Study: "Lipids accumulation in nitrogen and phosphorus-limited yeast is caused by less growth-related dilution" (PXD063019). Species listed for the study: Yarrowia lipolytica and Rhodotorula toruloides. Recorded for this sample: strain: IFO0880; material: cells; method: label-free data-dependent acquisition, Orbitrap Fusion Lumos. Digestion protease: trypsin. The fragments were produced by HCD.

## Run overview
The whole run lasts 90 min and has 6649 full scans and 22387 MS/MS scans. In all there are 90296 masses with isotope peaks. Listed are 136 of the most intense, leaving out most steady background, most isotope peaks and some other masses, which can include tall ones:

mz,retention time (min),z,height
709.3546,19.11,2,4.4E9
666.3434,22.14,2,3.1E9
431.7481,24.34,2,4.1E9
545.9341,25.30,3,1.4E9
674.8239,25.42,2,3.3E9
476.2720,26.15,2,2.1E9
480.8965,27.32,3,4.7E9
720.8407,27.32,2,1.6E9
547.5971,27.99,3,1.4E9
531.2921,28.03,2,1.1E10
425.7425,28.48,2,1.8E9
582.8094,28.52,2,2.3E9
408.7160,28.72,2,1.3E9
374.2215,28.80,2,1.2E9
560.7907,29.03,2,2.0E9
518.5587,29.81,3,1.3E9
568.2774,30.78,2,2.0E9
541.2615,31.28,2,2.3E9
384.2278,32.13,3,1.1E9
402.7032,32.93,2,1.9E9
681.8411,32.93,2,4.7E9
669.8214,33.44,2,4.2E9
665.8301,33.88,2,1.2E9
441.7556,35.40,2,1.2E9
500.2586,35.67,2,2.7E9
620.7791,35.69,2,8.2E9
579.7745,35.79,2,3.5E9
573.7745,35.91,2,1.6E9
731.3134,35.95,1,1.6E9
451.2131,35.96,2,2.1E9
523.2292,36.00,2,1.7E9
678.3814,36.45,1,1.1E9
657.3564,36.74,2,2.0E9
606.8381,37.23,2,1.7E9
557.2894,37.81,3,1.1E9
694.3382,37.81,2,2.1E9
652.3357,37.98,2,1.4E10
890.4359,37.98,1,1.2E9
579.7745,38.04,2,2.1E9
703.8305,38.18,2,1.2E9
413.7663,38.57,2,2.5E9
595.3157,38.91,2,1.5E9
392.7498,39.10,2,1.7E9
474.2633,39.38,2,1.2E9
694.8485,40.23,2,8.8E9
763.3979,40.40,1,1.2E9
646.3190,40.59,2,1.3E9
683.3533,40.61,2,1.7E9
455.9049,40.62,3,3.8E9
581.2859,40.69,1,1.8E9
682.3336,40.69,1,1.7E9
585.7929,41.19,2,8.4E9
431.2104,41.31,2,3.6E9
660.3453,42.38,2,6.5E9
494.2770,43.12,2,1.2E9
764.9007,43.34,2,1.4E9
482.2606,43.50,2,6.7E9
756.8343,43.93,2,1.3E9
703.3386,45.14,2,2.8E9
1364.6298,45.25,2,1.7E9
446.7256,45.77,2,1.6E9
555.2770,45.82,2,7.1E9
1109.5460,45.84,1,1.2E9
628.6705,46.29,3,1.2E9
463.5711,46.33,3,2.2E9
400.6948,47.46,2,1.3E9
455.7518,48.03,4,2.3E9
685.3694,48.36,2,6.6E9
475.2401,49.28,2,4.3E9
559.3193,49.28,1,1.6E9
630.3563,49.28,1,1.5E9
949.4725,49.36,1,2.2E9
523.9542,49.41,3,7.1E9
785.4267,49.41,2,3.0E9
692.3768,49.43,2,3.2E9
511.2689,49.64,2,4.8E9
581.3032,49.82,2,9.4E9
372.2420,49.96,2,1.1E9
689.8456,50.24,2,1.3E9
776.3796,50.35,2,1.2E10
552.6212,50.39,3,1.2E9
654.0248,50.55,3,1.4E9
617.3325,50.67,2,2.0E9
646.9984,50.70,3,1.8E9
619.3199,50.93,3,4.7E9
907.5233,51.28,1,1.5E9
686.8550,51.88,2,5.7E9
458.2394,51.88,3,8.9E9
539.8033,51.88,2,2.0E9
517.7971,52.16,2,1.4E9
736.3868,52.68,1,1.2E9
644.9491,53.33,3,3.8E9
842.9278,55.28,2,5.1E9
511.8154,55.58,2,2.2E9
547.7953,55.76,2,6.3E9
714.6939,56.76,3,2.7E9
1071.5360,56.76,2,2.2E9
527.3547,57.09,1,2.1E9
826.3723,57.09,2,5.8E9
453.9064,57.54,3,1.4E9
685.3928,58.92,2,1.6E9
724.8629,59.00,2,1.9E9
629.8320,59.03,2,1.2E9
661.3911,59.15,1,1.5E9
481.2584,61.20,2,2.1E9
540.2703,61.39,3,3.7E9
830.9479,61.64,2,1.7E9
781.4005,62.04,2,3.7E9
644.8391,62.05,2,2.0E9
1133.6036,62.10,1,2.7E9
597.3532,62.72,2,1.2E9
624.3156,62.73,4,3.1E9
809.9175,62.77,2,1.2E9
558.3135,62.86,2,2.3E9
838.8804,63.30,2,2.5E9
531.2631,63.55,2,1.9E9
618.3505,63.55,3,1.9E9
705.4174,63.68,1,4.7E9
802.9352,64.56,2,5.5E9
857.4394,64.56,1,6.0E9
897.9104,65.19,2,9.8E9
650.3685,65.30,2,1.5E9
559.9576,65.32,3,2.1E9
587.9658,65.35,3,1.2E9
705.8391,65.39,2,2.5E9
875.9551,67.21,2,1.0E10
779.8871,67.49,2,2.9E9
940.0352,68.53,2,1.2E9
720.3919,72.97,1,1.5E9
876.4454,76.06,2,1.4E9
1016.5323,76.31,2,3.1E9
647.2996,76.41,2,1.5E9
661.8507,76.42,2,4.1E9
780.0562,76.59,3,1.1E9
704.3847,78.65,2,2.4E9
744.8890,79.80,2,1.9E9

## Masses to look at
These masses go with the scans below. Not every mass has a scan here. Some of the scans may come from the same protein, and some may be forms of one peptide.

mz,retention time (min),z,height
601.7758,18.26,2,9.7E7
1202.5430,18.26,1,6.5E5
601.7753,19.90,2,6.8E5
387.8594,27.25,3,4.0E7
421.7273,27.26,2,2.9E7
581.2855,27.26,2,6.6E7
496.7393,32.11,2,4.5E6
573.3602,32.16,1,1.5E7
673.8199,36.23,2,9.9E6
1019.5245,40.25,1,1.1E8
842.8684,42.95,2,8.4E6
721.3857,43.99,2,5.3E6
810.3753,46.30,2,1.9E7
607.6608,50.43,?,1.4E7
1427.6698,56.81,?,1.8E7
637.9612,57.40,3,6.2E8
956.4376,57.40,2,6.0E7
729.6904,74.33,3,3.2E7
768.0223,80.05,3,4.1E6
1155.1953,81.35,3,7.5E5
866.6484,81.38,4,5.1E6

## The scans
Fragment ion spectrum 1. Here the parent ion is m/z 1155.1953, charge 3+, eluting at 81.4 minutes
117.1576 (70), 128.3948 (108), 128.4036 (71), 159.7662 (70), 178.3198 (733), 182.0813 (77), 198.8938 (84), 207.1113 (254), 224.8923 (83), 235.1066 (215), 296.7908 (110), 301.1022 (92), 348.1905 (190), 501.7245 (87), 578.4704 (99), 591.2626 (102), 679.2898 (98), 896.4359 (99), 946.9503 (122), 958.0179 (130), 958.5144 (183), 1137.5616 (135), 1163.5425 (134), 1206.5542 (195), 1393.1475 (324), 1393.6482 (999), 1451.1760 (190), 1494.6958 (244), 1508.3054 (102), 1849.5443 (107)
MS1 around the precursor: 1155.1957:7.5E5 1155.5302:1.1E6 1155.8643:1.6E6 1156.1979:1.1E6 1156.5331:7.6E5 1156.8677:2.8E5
Matches:
  SFLESDPEFSGLDFTPLSDSPAHHNGASWTSK - 90%
Source protein: Phosphoglycerate mutase-like protein (AAT19DRAFT_11229, A0A2S9ZXJ3)
Ion assignments:
117.1576 70 unknown
128.3948 108 unknown
128.4036 71 unknown
159.7662 70 unknown
178.3198 733 unknown
182.0813 77 unknown
198.8938 84 unknown
207.1113 254 a2
224.8923 83 unknown
235.1066 215 b2
296.7908 110 unknown
301.1022 92 unknown
348.1905 190 b3
501.7245 87 unknown
578.4704 99 unknown
591.2626 102 unknown
679.2898 98 b6
896.4359 99 y17(2+)
946.9503 122 y18(2+)
958.0179 130 unknown
958.5144 183 unknown
1137.5616 135 unknown
1163.5425 134 unknown
1206.5542 195 y23(2+)
1393.1475 324 b26(2+)
1393.6482 999 b26(2+) M+1
1451.1760 190 unknown
1494.6958 244 y14
1508.3054 102 unknown
1849.5443 107 unknown

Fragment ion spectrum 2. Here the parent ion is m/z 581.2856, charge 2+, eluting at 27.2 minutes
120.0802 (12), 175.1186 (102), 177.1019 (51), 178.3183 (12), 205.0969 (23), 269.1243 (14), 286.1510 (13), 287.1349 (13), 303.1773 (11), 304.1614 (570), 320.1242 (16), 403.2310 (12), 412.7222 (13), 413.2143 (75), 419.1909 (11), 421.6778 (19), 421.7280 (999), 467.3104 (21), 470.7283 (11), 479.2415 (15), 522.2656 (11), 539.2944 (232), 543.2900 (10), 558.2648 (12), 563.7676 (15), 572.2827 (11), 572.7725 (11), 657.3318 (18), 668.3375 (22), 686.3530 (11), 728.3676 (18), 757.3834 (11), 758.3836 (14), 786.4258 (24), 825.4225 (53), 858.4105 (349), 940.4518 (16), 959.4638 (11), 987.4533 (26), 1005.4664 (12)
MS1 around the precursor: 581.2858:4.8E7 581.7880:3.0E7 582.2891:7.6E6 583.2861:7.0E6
Matches:
  GFDPAVRDER - 99%
Source protein: BY PROTMAP: gi|472584915|gb|EMS22490.1| HAD-superfamily hydrolase, subfamily IIB [Rhodosporidium toruloides NP11] gi|647400949|emb|CDR46822.1| RHTO0S13e02256g1_1 [Rhodosporidium toruloides] (FGENESH: predicted gene_16.150, A0A0K3CQJ0)
Ion assignments:
120.0802 12 imm F
175.1186 102 y1
177.1019 51 a2
178.3183 12 unknown
205.0969 23 b2
269.1243 14 unknown
286.1510 13 y2-H2O
287.1349 13 y2-NH3
303.1773 11 unknown
304.1614 570 y2
320.1242 16 b3
403.2310 12 unknown
412.7222 13 y7-H2O(2+)
413.2143 75 y7-NH3(2+)
419.1909 11 y3
421.6778 19 unknown
421.7280 999 y7(2+)
467.3104 21 unknown
470.7283 11 y8-NH3(2+)
479.2415 15 y8(2+)
522.2656 11 unknown
539.2944 232 int(PAVRD)
543.2900 10 unknown
558.2648 12 y4-NH3
563.7676 15 unknown
572.2827 11 prec-H2O(2+)
572.7725 11 prec-NH3(2+)
657.3318 18 y5-NH3
668.3375 22 int(PAVRDE)
686.3530 11 unknown
728.3676 18 y6-NH3
757.3834 11 unknown
758.3836 14 unknown
786.4258 24 unknown
825.4225 53 y7-NH3
858.4105 349 b8
940.4518 16 y8-NH3
959.4638 11 a9
987.4533 26 b9
1005.4664 12 unknown

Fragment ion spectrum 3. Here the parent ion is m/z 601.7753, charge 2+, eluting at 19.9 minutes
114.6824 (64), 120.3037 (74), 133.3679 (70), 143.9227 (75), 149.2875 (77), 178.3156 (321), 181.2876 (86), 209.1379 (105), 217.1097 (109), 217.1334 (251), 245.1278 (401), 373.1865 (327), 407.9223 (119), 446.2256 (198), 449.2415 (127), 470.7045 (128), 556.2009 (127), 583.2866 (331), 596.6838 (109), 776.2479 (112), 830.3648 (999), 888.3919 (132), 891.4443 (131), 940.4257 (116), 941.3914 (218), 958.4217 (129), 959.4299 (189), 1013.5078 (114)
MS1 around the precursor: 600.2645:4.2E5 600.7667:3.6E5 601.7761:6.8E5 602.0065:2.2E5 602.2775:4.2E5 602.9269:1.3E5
Matches:
  PFQPNDNDQK - 60%
Source protein: Transketolase (AAT19DRAFT_15631, A0A2T0A7S1), if the peptide is right
Ion assignments:
114.6824 64 unknown
120.3037 74 unknown
133.3679 70 unknown
143.9227 75 unknown
149.2875 77 unknown
178.3156 321 unknown
181.2876 86 unknown
209.1379 105 unknown
217.1097 109 unknown
217.1334 251 a2
245.1278 401 b2
373.1865 327 b3
407.9223 119 unknown
446.2256 198 unknown
449.2415 127 unknown
470.7045 128 y8-H2O(2+)
556.2009 127 int(PNDND)
583.2866 331 unknown
596.6838 109 unknown
776.2479 112 unknown
830.3648 999 y7
888.3919 132 unknown
891.4443 131 unknown
940.4257 116 y8-H2O
941.3914 218 y8-NH3
958.4217 129 y8
959.4299 189 unknown
1013.5078 114 unknown

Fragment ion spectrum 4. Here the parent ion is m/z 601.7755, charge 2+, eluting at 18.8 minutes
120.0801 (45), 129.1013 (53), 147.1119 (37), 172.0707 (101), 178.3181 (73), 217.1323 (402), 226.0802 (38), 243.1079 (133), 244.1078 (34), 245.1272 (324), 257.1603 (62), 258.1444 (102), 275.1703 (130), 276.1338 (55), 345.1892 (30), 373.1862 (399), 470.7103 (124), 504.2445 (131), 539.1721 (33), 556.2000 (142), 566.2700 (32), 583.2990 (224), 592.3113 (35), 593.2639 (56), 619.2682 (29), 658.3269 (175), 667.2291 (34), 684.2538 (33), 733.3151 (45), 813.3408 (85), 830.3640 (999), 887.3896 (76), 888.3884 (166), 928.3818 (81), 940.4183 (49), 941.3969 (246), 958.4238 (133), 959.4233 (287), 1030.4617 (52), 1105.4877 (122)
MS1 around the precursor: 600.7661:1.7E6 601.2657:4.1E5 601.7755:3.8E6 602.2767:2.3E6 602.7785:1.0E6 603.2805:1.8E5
Matches:
  PFQPNDNDQK - 99%
Source protein: Transketolase (AAT19DRAFT_15631, A0A2T0A7S1)
Ion assignments:
120.0801 45 imm F
129.1013 53 y1-H2O
147.1119 37 y1
172.0707 101 unknown
178.3181 73 unknown
217.1323 402 a2
226.0802 38 unknown
243.1079 133 unknown
244.1078 34 unknown
245.1272 324 b2
257.1603 62 y2-H2O
258.1444 102 y2-NH3
275.1703 130 y2
276.1338 55 int(FQ)
345.1892 30 a3
373.1862 399 b3
470.7103 124 y8-H2O(2+)
504.2445 131 y4
539.1721 33 unknown
556.2000 142 int(PNDND)
566.2700 32 b5-H2O
583.2990 224 unknown
592.3113 35 unknown
593.2639 56 prec-NH3(2+)
619.2682 29 y5
658.3269 175 unknown
667.2291 34 unknown
684.2538 33 int(PNDNDQ)
733.3151 45 y6
813.3408 85 b7
830.3640 999 y7
887.3896 76 unknown
888.3884 166 unknown
928.3818 81 b8
940.4183 49 y8-H2O
941.3969 246 y8-NH3
958.4238 133 y8
959.4233 287 unknown
1030.4617 52 unknown
1105.4877 122 y9

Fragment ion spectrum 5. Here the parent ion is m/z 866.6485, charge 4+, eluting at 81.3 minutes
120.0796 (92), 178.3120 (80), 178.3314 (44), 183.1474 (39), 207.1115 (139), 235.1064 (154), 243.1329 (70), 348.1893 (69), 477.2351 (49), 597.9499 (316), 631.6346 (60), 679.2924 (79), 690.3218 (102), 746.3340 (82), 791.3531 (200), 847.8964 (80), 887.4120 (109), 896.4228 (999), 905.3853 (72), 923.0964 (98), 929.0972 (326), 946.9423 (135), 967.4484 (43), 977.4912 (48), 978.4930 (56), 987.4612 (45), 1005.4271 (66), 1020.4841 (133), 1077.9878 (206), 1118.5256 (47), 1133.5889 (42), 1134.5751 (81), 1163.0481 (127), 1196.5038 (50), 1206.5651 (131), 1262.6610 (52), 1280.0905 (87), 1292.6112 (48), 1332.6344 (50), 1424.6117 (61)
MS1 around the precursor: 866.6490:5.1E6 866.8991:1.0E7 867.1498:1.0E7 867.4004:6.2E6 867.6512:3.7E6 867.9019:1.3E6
The same neutral mass as scan 1, in a different charge state and at about the same time. Recurring here: scan 1's b2, b3, b6, y17(2+), y18(2+) and y23(2+).
Matches:
  SFLESDPEFSGLDFTPLSDSPAHHNGASWTSK - 99%
Source protein: Phosphoglycerate mutase-like protein (AAT19DRAFT_11229, A0A2S9ZXJ3)
Ion assignments:
120.0796 92 imm F
178.3120 80 unknown
178.3314 44 unknown
183.1474 39 unknown
207.1115 139 a2
235.1064 154 b2
243.1329 70 int(LE)
348.1893 69 b3
477.2351 49 b4
597.9499 316 y17(3+)
631.6346 60 y18(3+)
679.2924 79 b6
690.3218 102 y13(2+)
746.3340 82 unknown
791.3531 200 y15(2+)
847.8964 80 y16(2+)
887.4120 109 y17-H2O(2+)
896.4228 999 y17(2+)
905.3853 72 b8
923.0964 98 unknown
929.0972 326 b26(3+)
946.9423 135 y18(2+)
967.4484 43 y27(3+)
977.4912 48 unknown
978.4930 56 unknown
987.4612 45 y9
1005.4271 66 unknown
1020.4841 133 y19(2+)
1077.9878 206 y20(2+)
1118.5256 47 unknown
1133.5889 42 unknown
1134.5751 81 unknown
1163.0481 127 y22(2+)
1196.5038 50 b11
1206.5651 131 y23(2+)
1262.6610 52 unknown
1280.0905 87 y24(2+)
1292.6112 48 y12
1332.6344 50 unknown
1424.6117 61 b13

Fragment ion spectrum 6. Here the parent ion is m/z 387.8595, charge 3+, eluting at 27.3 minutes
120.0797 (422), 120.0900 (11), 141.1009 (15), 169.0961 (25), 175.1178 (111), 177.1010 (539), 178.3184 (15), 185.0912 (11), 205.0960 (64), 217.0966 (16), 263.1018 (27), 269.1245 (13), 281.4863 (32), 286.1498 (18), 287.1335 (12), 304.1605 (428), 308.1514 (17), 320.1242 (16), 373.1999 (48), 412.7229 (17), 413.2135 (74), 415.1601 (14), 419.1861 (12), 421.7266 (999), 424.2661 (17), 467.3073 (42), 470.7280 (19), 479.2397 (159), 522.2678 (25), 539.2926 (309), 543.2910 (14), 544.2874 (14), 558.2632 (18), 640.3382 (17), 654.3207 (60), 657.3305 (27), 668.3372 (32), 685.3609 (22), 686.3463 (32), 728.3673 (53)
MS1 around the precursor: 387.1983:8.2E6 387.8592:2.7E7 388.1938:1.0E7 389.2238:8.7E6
Same neutral mass as scan 2, at another charge and at about the same time. Shared peaks include that scan's b2, b3, y1, y2, y3, y7(2+) and y8(2+).
Matches:
  GFDPAVRDER - 99%
Source protein: BY PROTMAP: gi|472584915|gb|EMS22490.1| HAD-superfamily hydrolase, subfamily IIB [Rhodosporidium toruloides NP11] gi|647400949|emb|CDR46822.1| RHTO0S13e02256g1_1 [Rhodosporidium toruloides] (FGENESH: predicted gene_16.150, A0A0K3CQJ0)
Ion assignments:
120.0797 422 imm F
120.0900 11 unknown
141.1009 15 int(PA-CO)
169.0961 25 int(PA)
175.1178 111 y1
177.1010 539 a2
178.3184 15 unknown
185.0912 11 unknown
205.0960 64 b2
217.0966 16 unknown
263.1018 27 int(FD)
269.1245 13 unknown
281.4863 32 y7(3+)
286.1498 18 y2-H2O
287.1335 12 y2-NH3
304.1605 428 y2
308.1514 17 unknown
320.1242 16 b3
373.1999 48 y6(2+)
412.7229 17 y7-H2O(2+)
413.2135 74 y7-NH3(2+)
415.1601 14 unknown
419.1861 12 y3
421.7266 999 y7(2+)
424.2661 17 int(PAVR)
467.3073 42 unknown
470.7280 19 y8-NH3(2+)
479.2397 159 y8(2+)
522.2678 25 unknown
539.2926 309 int(PAVRD)
543.2910 14 unknown
544.2874 14 unknown
558.2632 18 y4-NH3
640.3382 17 unknown
654.3207 60 unknown
657.3305 27 y5-NH3
668.3372 32 int(PAVRDE)
685.3609 22 unknown
686.3463 32 unknown
728.3673 53 y6-NH3

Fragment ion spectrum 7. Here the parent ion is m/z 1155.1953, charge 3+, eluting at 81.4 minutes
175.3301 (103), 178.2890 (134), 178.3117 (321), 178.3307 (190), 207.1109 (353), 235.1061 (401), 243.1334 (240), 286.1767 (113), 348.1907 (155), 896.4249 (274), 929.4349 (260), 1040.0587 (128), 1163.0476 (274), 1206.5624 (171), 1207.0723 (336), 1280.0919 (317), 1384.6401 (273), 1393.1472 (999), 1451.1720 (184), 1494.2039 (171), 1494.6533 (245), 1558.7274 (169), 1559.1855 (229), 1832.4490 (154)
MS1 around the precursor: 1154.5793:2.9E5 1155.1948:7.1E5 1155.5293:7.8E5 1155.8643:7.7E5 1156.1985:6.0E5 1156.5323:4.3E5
The same precursor as scan 1 and at about the same time. Shared peaks include scan 1's b2, b3, b26(2+), y17(2+) and y23(2+).
Matches:
  SFLESDPEFSGLDFTPLSDSPAHHNGASWTSK - 90%
Source protein: Phosphoglycerate mutase-like protein (AAT19DRAFT_11229, A0A2S9ZXJ3)
Ion assignments:
175.3301 103 unknown
178.2890 134 unknown
178.3117 321 unknown
178.3307 190 unknown
207.1109 353 a2
235.1061 401 b2
243.1334 240 int(LE)
286.1767 113 unknown
348.1907 155 b3
896.4249 274 y17(2+)
929.4349 260 unknown
1040.0587 128 unknown
1163.0476 274 y22(2+)
1206.5624 171 y23(2+)
1207.0723 336 y23(2+) M+1
1280.0919 317 y24(2+)
1384.6401 273 y26-NH3(2+)
1393.1472 999 b26(2+)
1451.1720 184 unknown
1494.2039 171 y28(2+)
1494.6533 245 y14
1558.7274 169 y29(2+)
1559.1855 229 unknown
1832.4490 154 unknown

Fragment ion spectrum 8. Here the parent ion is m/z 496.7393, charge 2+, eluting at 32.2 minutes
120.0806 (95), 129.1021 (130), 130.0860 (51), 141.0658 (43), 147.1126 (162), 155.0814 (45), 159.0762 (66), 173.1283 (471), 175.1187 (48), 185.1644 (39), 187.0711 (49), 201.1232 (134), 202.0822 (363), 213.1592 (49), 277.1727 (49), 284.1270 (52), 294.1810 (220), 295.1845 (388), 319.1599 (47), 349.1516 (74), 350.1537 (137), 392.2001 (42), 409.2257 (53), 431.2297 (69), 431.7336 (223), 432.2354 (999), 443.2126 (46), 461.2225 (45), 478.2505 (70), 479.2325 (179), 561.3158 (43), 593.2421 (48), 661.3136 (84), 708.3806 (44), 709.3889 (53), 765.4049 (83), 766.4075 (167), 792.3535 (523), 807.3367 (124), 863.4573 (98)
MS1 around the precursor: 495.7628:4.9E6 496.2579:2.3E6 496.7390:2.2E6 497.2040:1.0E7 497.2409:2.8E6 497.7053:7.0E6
Matches:
  TVMNDLGDK - 80%
Source protein: BY PROTMAP: gi|472585334|gb|EMS22888.1| transmembrane GTPase fzo1 [Rhodosporidium toruloides NP11] gi|647399556|emb|CDR44414.1| RHTO0S09e03928g1_1 [Rhodosporidium toruloides] (FGENESH: predicted gene_11.183, A0A0K3CRP3), if the peptide is right
Ion assignments:
120.0806 95 unknown
129.1021 130 y1-H2O
130.0860 51 y1-NH3
141.0658 43 unknown
147.1126 162 y1
155.0814 45 unknown
159.0762 66 unknown
173.1283 471 a2
175.1187 48 unknown
185.1644 39 unknown
187.0711 49 unknown
201.1232 134 b2
202.0822 363 unknown
213.1592 49 unknown
277.1727 49 unknown
284.1270 52 unknown
294.1810 220 unknown
295.1845 388 unknown
319.1599 47 y3
349.1516 74 unknown
350.1537 137 unknown
392.2001 42 unknown
409.2257 53 unknown
431.2297 69 unknown
431.7336 223 unknown
432.2354 999 unknown
443.2126 46 unknown
461.2225 45 unknown
478.2505 70 unknown
479.2325 179 unknown
561.3158 43 unknown
593.2421 48 unknown
661.3136 84 y6
708.3806 44 unknown
709.3889 53 unknown
765.4049 83 unknown
766.4075 167 unknown
792.3535 523 y7
807.3367 124 unknown
863.4573 98 unknown

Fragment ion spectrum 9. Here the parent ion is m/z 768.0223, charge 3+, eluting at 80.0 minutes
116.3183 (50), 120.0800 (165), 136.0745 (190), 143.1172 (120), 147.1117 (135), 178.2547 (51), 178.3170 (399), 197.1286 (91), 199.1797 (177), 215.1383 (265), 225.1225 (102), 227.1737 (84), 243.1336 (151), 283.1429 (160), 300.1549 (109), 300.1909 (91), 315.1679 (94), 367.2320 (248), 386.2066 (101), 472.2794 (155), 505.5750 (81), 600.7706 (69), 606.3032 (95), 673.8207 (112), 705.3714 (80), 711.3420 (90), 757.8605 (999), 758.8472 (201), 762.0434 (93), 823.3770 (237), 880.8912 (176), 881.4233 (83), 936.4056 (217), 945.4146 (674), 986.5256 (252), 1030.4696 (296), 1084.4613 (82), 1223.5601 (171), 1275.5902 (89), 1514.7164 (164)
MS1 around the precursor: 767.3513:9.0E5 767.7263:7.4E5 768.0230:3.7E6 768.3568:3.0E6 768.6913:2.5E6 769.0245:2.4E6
Matches:
  ELGIEDMPAAC(nem)MHGAIIYDK - 90%
Source protein: BY PROTMAP: gi|472584915|gb|EMS22490.1| HAD-superfamily hydrolase, subfamily IIB [Rhodosporidium toruloides NP11] gi|647400949|emb|CDR46822.1| RHTO0S13e02256g1_1 [Rhodosporidium toruloides] (FGENESH: predicted gene_16.150, A0A0K3CQJ0)
Ion assignments:
116.3183 50 unknown
120.0800 165 unknown
136.0745 190 imm Y
143.1172 120 unknown
147.1117 135 y1
178.2547 51 unknown
178.3170 399 unknown
197.1286 91 unknown
199.1797 177 int(II-CO)
215.1383 265 a2
225.1225 102 b2-H2O
227.1737 84 int(II)
243.1336 151 b2
283.1429 160 unknown
300.1549 109 b3
300.1909 91 unknown
315.1679 94 unknown
367.2320 248 unknown
386.2066 101 unknown
472.2794 155 unknown
505.5750 81 unknown
600.7706 69 unknown
606.3032 95 unknown
673.8207 112 y11(2+)
705.3714 80 y6-NH3
711.3420 90 unknown
757.8605 999 y13(2+)
758.8472 201 unknown
762.0434 93 unknown
823.3770 237 y14(2+)
880.8912 176 y15(2+)
881.4233 83 unknown
936.4056 217 y16-H2O(2+)
945.4146 674 y16(2+)
986.5256 252 unknown
1030.4696 296 y18(2+)
1084.4613 82 unknown
1223.5601 171 unknown
1275.5902 89 y10
1514.7164 164 y13

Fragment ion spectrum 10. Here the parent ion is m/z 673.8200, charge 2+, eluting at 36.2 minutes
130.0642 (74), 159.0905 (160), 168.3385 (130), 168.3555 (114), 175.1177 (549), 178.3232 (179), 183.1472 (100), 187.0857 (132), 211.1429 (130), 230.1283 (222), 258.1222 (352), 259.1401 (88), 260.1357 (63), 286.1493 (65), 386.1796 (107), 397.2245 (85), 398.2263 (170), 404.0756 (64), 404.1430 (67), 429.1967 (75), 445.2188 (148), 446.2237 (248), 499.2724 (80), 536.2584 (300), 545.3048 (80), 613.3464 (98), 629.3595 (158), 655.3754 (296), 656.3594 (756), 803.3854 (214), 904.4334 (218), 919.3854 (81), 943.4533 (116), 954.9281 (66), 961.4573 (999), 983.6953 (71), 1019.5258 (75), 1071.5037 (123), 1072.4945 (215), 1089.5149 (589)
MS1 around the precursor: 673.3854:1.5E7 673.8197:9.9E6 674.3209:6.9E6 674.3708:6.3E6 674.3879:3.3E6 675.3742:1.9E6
Matches:
  AWQGTEEELQR - 99%
Source protein: BY PROTMAP: gi|472585334|gb|EMS22888.1| transmembrane GTPase fzo1 [Rhodosporidium toruloides NP11] gi|647399556|emb|CDR44414.1| RHTO0S09e03928g1_1 [Rhodosporidium toruloides] (FGENESH: predicted gene_11.183, A0A0K3CRP3)
Ion assignments:
130.0642 74 unknown
159.0905 160 imm W
168.3385 130 unknown
168.3555 114 unknown
175.1177 549 y1
178.3232 179 unknown
183.1472 100 unknown
187.0857 132 unknown
211.1429 130 unknown
230.1283 222 a2
258.1222 352 b2
259.1401 88 unknown
260.1357 63 unknown
286.1493 65 y2-NH3
386.1796 107 b3
397.2245 85 unknown
398.2263 170 unknown
404.0756 64 unknown
404.1430 67 unknown
429.1967 75 unknown
445.2188 148 unknown
446.2237 248 unknown
499.2724 80 unknown
536.2584 300 y9-H2O(2+)
545.3048 80 y4
613.3464 98 unknown
629.3595 158 unknown
655.3754 296 unknown
656.3594 756 unknown
803.3854 214 y6
904.4334 218 y7
919.3854 81 unknown
943.4533 116 y8-H2O
954.9281 66 unknown
961.4573 999 y8
983.6953 71 unknown
1019.5258 75 unknown
1071.5037 123 y9-H2O
1072.4945 215 y9-NH3
1089.5149 589 y9

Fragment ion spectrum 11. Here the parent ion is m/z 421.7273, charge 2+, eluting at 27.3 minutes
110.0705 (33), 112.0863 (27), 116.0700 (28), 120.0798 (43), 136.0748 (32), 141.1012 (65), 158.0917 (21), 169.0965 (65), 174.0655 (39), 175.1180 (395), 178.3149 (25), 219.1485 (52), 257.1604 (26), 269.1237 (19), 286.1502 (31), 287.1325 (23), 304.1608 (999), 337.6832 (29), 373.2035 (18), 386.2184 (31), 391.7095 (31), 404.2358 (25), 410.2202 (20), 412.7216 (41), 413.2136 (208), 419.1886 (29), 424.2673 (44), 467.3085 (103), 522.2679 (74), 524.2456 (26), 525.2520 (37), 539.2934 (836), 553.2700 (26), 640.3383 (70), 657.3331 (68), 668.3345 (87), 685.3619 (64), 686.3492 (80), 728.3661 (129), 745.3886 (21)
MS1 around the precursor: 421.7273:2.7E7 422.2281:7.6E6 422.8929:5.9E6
Relative to scan 2, the neutral mass is about 319.12 Da lighter. The two peak together, so the shorter may have broken off the longer in the ion source. Shared peaks include scan 2's y1, y2 and y3. Shifted by that mass: scan 2's b8 to 539.2934 (b5 here), b9 to 668.3345 (b6 here).
Matches:
  PAVRDER - 95%
Source protein: BY PROTMAP: gi|472584915|gb|EMS22490.1| HAD-superfamily hydrolase, subfamily IIB [Rhodosporidium toruloides NP11] gi|647400949|emb|CDR46822.1| RHTO0S13e02256g1_1 [Rhodosporidium toruloides] (FGENESH: predicted gene_16.150, A0A0K3CQJ0)
Ion assignments:
110.0705 33 unknown
112.0863 27 imm R-NH3
116.0700 28 unknown
120.0798 43 unknown
136.0748 32 unknown
141.1012 65 a2
158.0917 21 y1-NH3
169.0965 65 b2
174.0655 39 unknown
175.1180 395 y1
178.3149 25 unknown
219.1485 52 unknown
257.1604 26 unknown
269.1237 19 unknown
286.1502 31 y2-H2O
287.1325 23 y2-NH3
304.1608 999 y2
337.6832 29 y5(2+)
373.2035 18 y6(2+)
386.2184 31 unknown
391.7095 31 unknown
404.2358 25 unknown
410.2202 20 unknown
412.7216 41 prec-H2O(2+)
413.2136 208 prec-NH3(2+)
419.1886 29 y3
424.2673 44 b4
467.3085 103 unknown
522.2679 74 b5-NH3
524.2456 26 unknown
525.2520 37 unknown
539.2934 836 b5
553.2700 26 unknown
640.3383 70 a6
657.3331 68 y5-NH3
668.3345 87 b6
685.3619 64 unknown
686.3492 80 unknown
728.3661 129 y6-NH3
745.3886 21 y6

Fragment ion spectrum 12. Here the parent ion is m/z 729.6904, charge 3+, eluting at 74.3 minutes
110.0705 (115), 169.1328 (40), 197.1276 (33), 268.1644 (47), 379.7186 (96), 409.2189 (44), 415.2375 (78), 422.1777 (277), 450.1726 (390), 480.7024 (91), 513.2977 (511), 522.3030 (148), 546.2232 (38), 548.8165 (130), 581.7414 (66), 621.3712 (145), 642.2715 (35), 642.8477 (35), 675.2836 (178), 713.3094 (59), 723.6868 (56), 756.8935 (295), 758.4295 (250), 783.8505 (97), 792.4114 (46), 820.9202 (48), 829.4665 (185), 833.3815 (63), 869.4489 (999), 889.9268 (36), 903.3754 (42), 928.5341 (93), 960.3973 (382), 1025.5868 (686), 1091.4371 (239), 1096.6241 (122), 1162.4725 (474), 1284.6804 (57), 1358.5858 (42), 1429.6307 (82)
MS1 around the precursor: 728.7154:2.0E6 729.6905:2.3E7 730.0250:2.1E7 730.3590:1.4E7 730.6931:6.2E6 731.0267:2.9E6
Matches:
  AN(-nh3)SGHPGAPMGMAPVAHVLFSR - 70%
Source protein: Transketolase (AAT19DRAFT_15631, A0A2T0A7S1), if the peptide is right
Ion assignments:
110.0705 115 imm H
169.1328 40 int(PV-CO)
197.1276 33 int(PV)
268.1644 47 int(APV)
379.7186 96 y6(2+)
409.2189 44 y3
415.2375 78 y7(2+)
422.1777 277 a5
450.1726 390 b5
480.7024 91 b11(2+)
513.2977 511 y9(2+)
522.3030 148 y4
546.2232 38 b12(2+)
548.8165 130 y10(2+)
581.7414 66 b13(2+)
621.3712 145 y5
642.2715 35 unknown
642.8477 35 y12(2+)
675.2836 178 b8
713.3094 59 unknown
723.6868 56 prec-H2O(3+)
756.8935 295 y14(2+)
758.4295 250 y6
783.8505 97 b17(2+)
792.4114 46 y15(2+)
820.9202 48 y16(2+)
829.4665 185 y7
833.3815 63 b18(2+)
869.4489 999 y17(2+)
889.9268 36 b19(2+)
903.3754 42 b10
928.5341 93 y8
960.3973 382 b11
1025.5868 686 y9
1091.4371 239 b12
1096.6241 122 y10
1162.4725 474 b13
1284.6804 57 y12
1358.5858 42 b15
1429.6307 82 b16

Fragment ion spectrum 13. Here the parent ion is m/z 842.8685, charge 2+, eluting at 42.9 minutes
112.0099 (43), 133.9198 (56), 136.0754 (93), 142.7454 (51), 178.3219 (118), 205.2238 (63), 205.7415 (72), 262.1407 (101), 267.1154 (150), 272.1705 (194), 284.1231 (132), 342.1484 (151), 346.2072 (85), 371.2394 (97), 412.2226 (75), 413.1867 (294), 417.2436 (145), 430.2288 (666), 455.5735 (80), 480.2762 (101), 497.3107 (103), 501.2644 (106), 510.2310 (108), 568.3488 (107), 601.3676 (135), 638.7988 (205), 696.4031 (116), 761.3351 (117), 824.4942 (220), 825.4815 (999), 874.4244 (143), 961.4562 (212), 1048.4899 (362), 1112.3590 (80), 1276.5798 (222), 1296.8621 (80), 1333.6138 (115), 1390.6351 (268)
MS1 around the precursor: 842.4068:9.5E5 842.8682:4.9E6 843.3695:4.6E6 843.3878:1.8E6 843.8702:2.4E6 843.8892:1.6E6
Matches:
  YMGGPMSSSSEAEVPR - 99%
Source protein: RHTO0S15e05028g1_1 (RHTO0S_15e05028g, A0A061BDJ0)
Ion assignments:
112.0099 43 unknown
133.9198 56 unknown
136.0754 93 imm Y
142.7454 51 unknown
178.3219 118 unknown
205.2238 63 unknown
205.7415 72 unknown
262.1407 101 unknown
267.1154 150 a2
272.1705 194 y2
284.1231 132 unknown
342.1484 151 unknown
346.2072 85 unknown
371.2394 97 y3
412.2226 75 unknown
413.1867 294 unknown
417.2436 145 unknown
430.2288 666 unknown
455.5735 80 unknown
480.2762 101 unknown
497.3107 103 unknown
501.2644 106 unknown
510.2310 108 unknown
568.3488 107 unknown
601.3676 135 unknown
638.7988 205 y12(2+)
696.4031 116 unknown
761.3351 117 y15(2+)
824.4942 220 unknown
825.4815 999 unknown
874.4244 143 y8
961.4562 212 y9
1048.4899 362 y10
1112.3590 80 unknown
1276.5798 222 y12
1296.8621 80 unknown
1333.6138 115 y13
1390.6351 268 y14

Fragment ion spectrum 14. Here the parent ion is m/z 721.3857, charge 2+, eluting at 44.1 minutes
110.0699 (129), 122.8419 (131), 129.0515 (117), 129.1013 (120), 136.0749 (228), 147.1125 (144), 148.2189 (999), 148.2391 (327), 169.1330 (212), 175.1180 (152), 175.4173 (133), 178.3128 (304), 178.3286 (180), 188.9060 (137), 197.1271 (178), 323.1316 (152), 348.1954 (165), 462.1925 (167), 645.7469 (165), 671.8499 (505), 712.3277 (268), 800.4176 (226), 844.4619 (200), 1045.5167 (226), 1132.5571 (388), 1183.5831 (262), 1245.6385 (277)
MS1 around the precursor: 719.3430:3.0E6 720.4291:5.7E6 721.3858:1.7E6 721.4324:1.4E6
Matches: none found

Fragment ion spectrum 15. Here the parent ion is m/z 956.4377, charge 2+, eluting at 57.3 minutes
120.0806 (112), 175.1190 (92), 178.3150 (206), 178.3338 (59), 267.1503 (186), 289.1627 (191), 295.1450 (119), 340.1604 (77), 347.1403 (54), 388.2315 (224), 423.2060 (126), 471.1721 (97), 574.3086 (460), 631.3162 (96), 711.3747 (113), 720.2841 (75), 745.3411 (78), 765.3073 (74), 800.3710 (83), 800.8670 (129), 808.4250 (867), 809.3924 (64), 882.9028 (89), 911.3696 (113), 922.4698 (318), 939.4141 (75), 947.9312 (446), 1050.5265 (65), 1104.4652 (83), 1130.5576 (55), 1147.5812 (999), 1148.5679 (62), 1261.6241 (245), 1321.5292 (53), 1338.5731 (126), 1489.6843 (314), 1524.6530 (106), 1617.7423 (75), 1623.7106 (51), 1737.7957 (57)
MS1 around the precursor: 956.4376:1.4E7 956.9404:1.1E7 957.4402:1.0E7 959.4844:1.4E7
Matches:
  FFQC(nem)NPQNPHWVNR - 99%
Source protein: Transketolase (AAT19DRAFT_15631, A0A2T0A7S1)
Ion assignments:
120.0806 112 imm F
175.1190 92 y1
178.3150 206 unknown
178.3338 59 unknown
267.1503 186 a2
289.1627 191 y2
295.1450 119 b2
340.1604 77 int(NPQ)
347.1403 54 unknown
388.2315 224 y3
423.2060 126 b3
471.1721 97 unknown
574.3086 460 y4
631.3162 96 y10(2+)
711.3747 113 y5
720.2841 75 unknown
745.3411 78 y11(2+)
765.3073 74 b5
800.3710 83 unknown
800.8670 129 y12-NH3(2+)
808.4250 867 y6
809.3924 64 unknown
882.9028 89 y13(2+)
911.3696 113 unknown
922.4698 318 y7
939.4141 75 unknown
947.9312 446 prec-NH3(2+)
1050.5265 65 y8
1104.4652 83 b8
1130.5576 55 y9-NH3
1147.5812 999 y9
1148.5679 62 unknown
1261.6241 245 y10
1321.5292 53 unknown
1338.5731 126 b10
1489.6843 314 y11
1524.6530 106 b11
1617.7423 75 y12
1623.7106 51 b12
1737.7957 57 unknown

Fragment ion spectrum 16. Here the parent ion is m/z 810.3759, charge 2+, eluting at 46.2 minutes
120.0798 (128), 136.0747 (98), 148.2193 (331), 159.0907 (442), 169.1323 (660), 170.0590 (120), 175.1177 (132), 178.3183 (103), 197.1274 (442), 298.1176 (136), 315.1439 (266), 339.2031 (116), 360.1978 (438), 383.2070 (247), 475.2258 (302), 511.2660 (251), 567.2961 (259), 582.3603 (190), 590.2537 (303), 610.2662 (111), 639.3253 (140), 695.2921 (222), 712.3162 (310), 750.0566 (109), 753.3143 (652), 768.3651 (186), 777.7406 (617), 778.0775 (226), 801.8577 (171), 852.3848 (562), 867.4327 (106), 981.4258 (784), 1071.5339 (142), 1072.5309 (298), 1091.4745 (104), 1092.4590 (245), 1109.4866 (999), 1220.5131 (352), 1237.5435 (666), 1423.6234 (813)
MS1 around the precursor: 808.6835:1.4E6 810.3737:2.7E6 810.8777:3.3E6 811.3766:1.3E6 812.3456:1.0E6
Matches:
  PVWQQEVYDDQGR - 99%
Source protein: BY PROTMAP: gi|472587304|gb|EMS24803.1| G-patch and DUF1604 domain containing protein [Rhodosporidium toruloides NP11] gi|647401231|emb|CDR47326.1| RHTO0S14e02190g1_1 [Rhodosporidium toruloides] (FGENESH: predicted gene_2.591, A0A0K3CED7)
Ion assignments:
120.0798 128 unknown
136.0747 98 imm Y
148.2193 331 unknown
159.0907 442 imm W
169.1323 660 a2
170.0590 120 unknown
175.1177 132 y1
178.3183 103 unknown
197.1274 442 b2
298.1176 136 unknown
315.1439 266 int(WQ)
339.2031 116 unknown
360.1978 438 y3
383.2070 247 b3
475.2258 302 y4
511.2660 251 b4
567.2961 259 unknown
582.3603 190 unknown
590.2537 303 y5
610.2662 111 y10-H2O(2+)
639.3253 140 b5
695.2921 222 unknown
712.3162 310 y11(2+)
750.0566 109 unknown
753.3143 652 y6
768.3651 186 b6
777.7406 617 unknown
778.0775 226 unknown
801.8577 171 prec-NH3(2+)
852.3848 562 y7
867.4327 106 b7
981.4258 784 y8
1071.5339 142 unknown
1072.5309 298 unknown
1091.4745 104 y9-H2O
1092.4590 245 y9-NH3
1109.4866 999 y9
1220.5131 352 y10-NH3
1237.5435 666 y10
1423.6234 813 y11

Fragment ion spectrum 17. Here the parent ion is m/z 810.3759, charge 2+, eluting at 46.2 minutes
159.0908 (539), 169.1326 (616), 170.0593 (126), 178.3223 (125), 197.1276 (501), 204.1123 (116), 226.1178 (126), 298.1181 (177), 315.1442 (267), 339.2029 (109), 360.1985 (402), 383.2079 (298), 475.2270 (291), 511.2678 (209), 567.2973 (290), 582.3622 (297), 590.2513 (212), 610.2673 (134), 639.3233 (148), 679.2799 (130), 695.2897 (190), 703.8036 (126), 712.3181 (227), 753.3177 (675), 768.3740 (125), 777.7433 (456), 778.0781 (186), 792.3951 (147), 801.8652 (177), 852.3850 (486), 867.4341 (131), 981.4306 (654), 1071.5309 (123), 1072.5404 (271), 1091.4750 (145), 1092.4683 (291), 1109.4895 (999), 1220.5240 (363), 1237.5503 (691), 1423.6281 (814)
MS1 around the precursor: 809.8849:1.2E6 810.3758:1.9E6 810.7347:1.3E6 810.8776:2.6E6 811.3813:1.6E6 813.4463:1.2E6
Same precursor as scan 16 and at about the same time. Recurring here: scan 16's y5, y6, y7, y8, y9, y10, y11 and y11(2+).
Matches:
  PVWQQEVYDDQGR - 99%
Source protein: BY PROTMAP: gi|472587304|gb|EMS24803.1| G-patch and DUF1604 domain containing protein [Rhodosporidium toruloides NP11] gi|647401231|emb|CDR47326.1| RHTO0S14e02190g1_1 [Rhodosporidium toruloides] (FGENESH: predicted gene_2.591, A0A0K3CED7)
Ion assignments:
159.0908 539 imm W
169.1326 616 a2
170.0593 126 unknown
178.3223 125 unknown
197.1276 501 b2
204.1123 116 unknown
226.1178 126 unknown
298.1181 177 unknown
315.1442 267 int(WQ)
339.2029 109 unknown
360.1985 402 y3
383.2079 298 b3
475.2270 291 y4
511.2678 209 b4
567.2973 290 unknown
582.3622 297 unknown
590.2513 212 y5
610.2673 134 y10-H2O(2+)
639.3233 148 b5
679.2799 130 unknown
695.2897 190 unknown
703.8036 126 y11-NH3(2+)
712.3181 227 y11(2+)
753.3177 675 y6
768.3740 125 b6
777.7433 456 unknown
778.0781 186 unknown
792.3951 147 unknown
801.8652 177 prec-NH3(2+)
852.3850 486 y7
867.4341 131 b7
981.4306 654 y8
1071.5309 123 unknown
1072.5404 271 unknown
1091.4750 145 y9-H2O
1092.4683 291 y9-NH3
1109.4895 999 y9
1220.5240 363 y10-NH3
1237.5503 691 y10
1423.6281 814 y11

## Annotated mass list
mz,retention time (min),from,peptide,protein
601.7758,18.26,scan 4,PFQPNDNDQK,Transketolase (A0A2T0A7S1)
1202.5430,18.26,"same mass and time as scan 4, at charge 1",PFQPNDNDQK,Transketolase (A0A2T0A7S1)
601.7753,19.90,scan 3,PFQPNDNDQK (uncertain),"Transketolase (A0A2T0A7S1), if the peptide is right"
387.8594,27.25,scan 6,GFDPAVRDER,"BY PROTMAP: gi|472584915|gb|EMS22490.1| HAD-superfamily hydrolase, subfamily IIB [Rhodosporidium toruloides NP11] gi|647400949|emb|CDR46822.1| RHTO0S13e02256g1_1 [Rhodosporidium toruloides] (A0A0K3CQJ0)"
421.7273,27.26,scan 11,PAVRDER,"BY PROTMAP: gi|472584915|gb|EMS22490.1| HAD-superfamily hydrolase, subfamily IIB [Rhodosporidium toruloides NP11] gi|647400949|emb|CDR46822.1| RHTO0S13e02256g1_1 [Rhodosporidium toruloides] (A0A0K3CQJ0)"
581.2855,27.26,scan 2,GFDPAVRDER,"BY PROTMAP: gi|472584915|gb|EMS22490.1| HAD-superfamily hydrolase, subfamily IIB [Rhodosporidium toruloides NP11] gi|647400949|emb|CDR46822.1| RHTO0S13e02256g1_1 [Rhodosporidium toruloides] (A0A0K3CQJ0)"
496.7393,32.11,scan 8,TVMNDLGDK (uncertain),"BY PROTMAP: gi|472585334|gb|EMS22888.1| transmembrane GTPase fzo1 [Rhodosporidium toruloides NP11] gi|647399556|emb|CDR44414.1| RHTO0S09e03928g1_1 [Rhodosporidium toruloides] (A0A0K3CRP3), if the peptide is right"
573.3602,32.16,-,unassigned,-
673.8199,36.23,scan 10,AWQGTEEELQR,BY PROTMAP: gi|472585334|gb|EMS22888.1| transmembrane GTPase fzo1 [Rhodosporidium toruloides NP11] gi|647399556|emb|CDR44414.1| RHTO0S09e03928g1_1 [Rhodosporidium toruloides] (A0A0K3CRP3)
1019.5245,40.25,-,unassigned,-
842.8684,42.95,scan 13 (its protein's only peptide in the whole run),YMGGPMSSSSEAEVPR,RHTO0S15e05028g1_1 (A0A061BDJ0) (rests on one peptide)
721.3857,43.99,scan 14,unassigned,-
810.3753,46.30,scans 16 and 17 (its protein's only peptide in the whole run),PVWQQEVYDDQGR,BY PROTMAP: gi|472587304|gb|EMS24803.1| G-patch and DUF1604 domain containing protein [Rhodosporidium toruloides NP11] gi|647401231|emb|CDR47326.1| RHTO0S14e02190g1_1 [Rhodosporidium toruloides] (A0A0K3CED7) (rests on one peptide)
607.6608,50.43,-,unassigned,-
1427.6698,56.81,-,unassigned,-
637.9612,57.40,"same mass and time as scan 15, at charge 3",FFQC(nem)NPQNPHWVNR,Transketolase (A0A2T0A7S1)
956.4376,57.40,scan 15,FFQC(nem)NPQNPHWVNR,Transketolase (A0A2T0A7S1)
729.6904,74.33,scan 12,AN(-nh3)SGHPGAPMGMAPVAHVLFSR (uncertain),"Transketolase (A0A2T0A7S1), if the peptide is right"
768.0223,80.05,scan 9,ELGIEDMPAAC(nem)MHGAIIYDK,"BY PROTMAP: gi|472584915|gb|EMS22490.1| HAD-superfamily hydrolase, subfamily IIB [Rhodosporidium toruloides NP11] gi|647400949|emb|CDR46822.1| RHTO0S13e02256g1_1 [Rhodosporidium toruloides] (A0A0K3CQJ0)"
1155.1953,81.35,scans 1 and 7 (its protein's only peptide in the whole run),SFLESDPEFSGLDFTPLSDSPAHHNGASWTSK,Phosphoglycerate mutase-like protein (A0A2S9ZXJ3) (rests on one peptide)
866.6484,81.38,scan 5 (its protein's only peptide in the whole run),SFLESDPEFSGLDFTPLSDSPAHHNGASWTSK,Phosphoglycerate mutase-like protein (A0A2S9ZXJ3) (rests on one peptide)

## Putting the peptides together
- Scans 2, 6, 9 and 11: 3 peptides of BY PROTMAP: gi|472584915|gb|EMS22490.1| HAD-superfamily hydrolase, subfamily IIB [Rhodosporidium toruloides NP11] gi|647400949|emb|CDR46822.1| RHTO0S13e02256g1_1 [Rhodosporidium toruloides] (FGENESH: predicted gene_16.150, A0A0K3CQJ0). These scans cover residues 114-133 and 189-198 of its 368 residues.
- Scans 4 and 15: 2 peptides of Transketolase (AAT19DRAFT_15631, A0A2T0A7S1). These scans cover residues 2-11 and 49-62 of its 687 residues. Scans 3 and 12 may belong here too.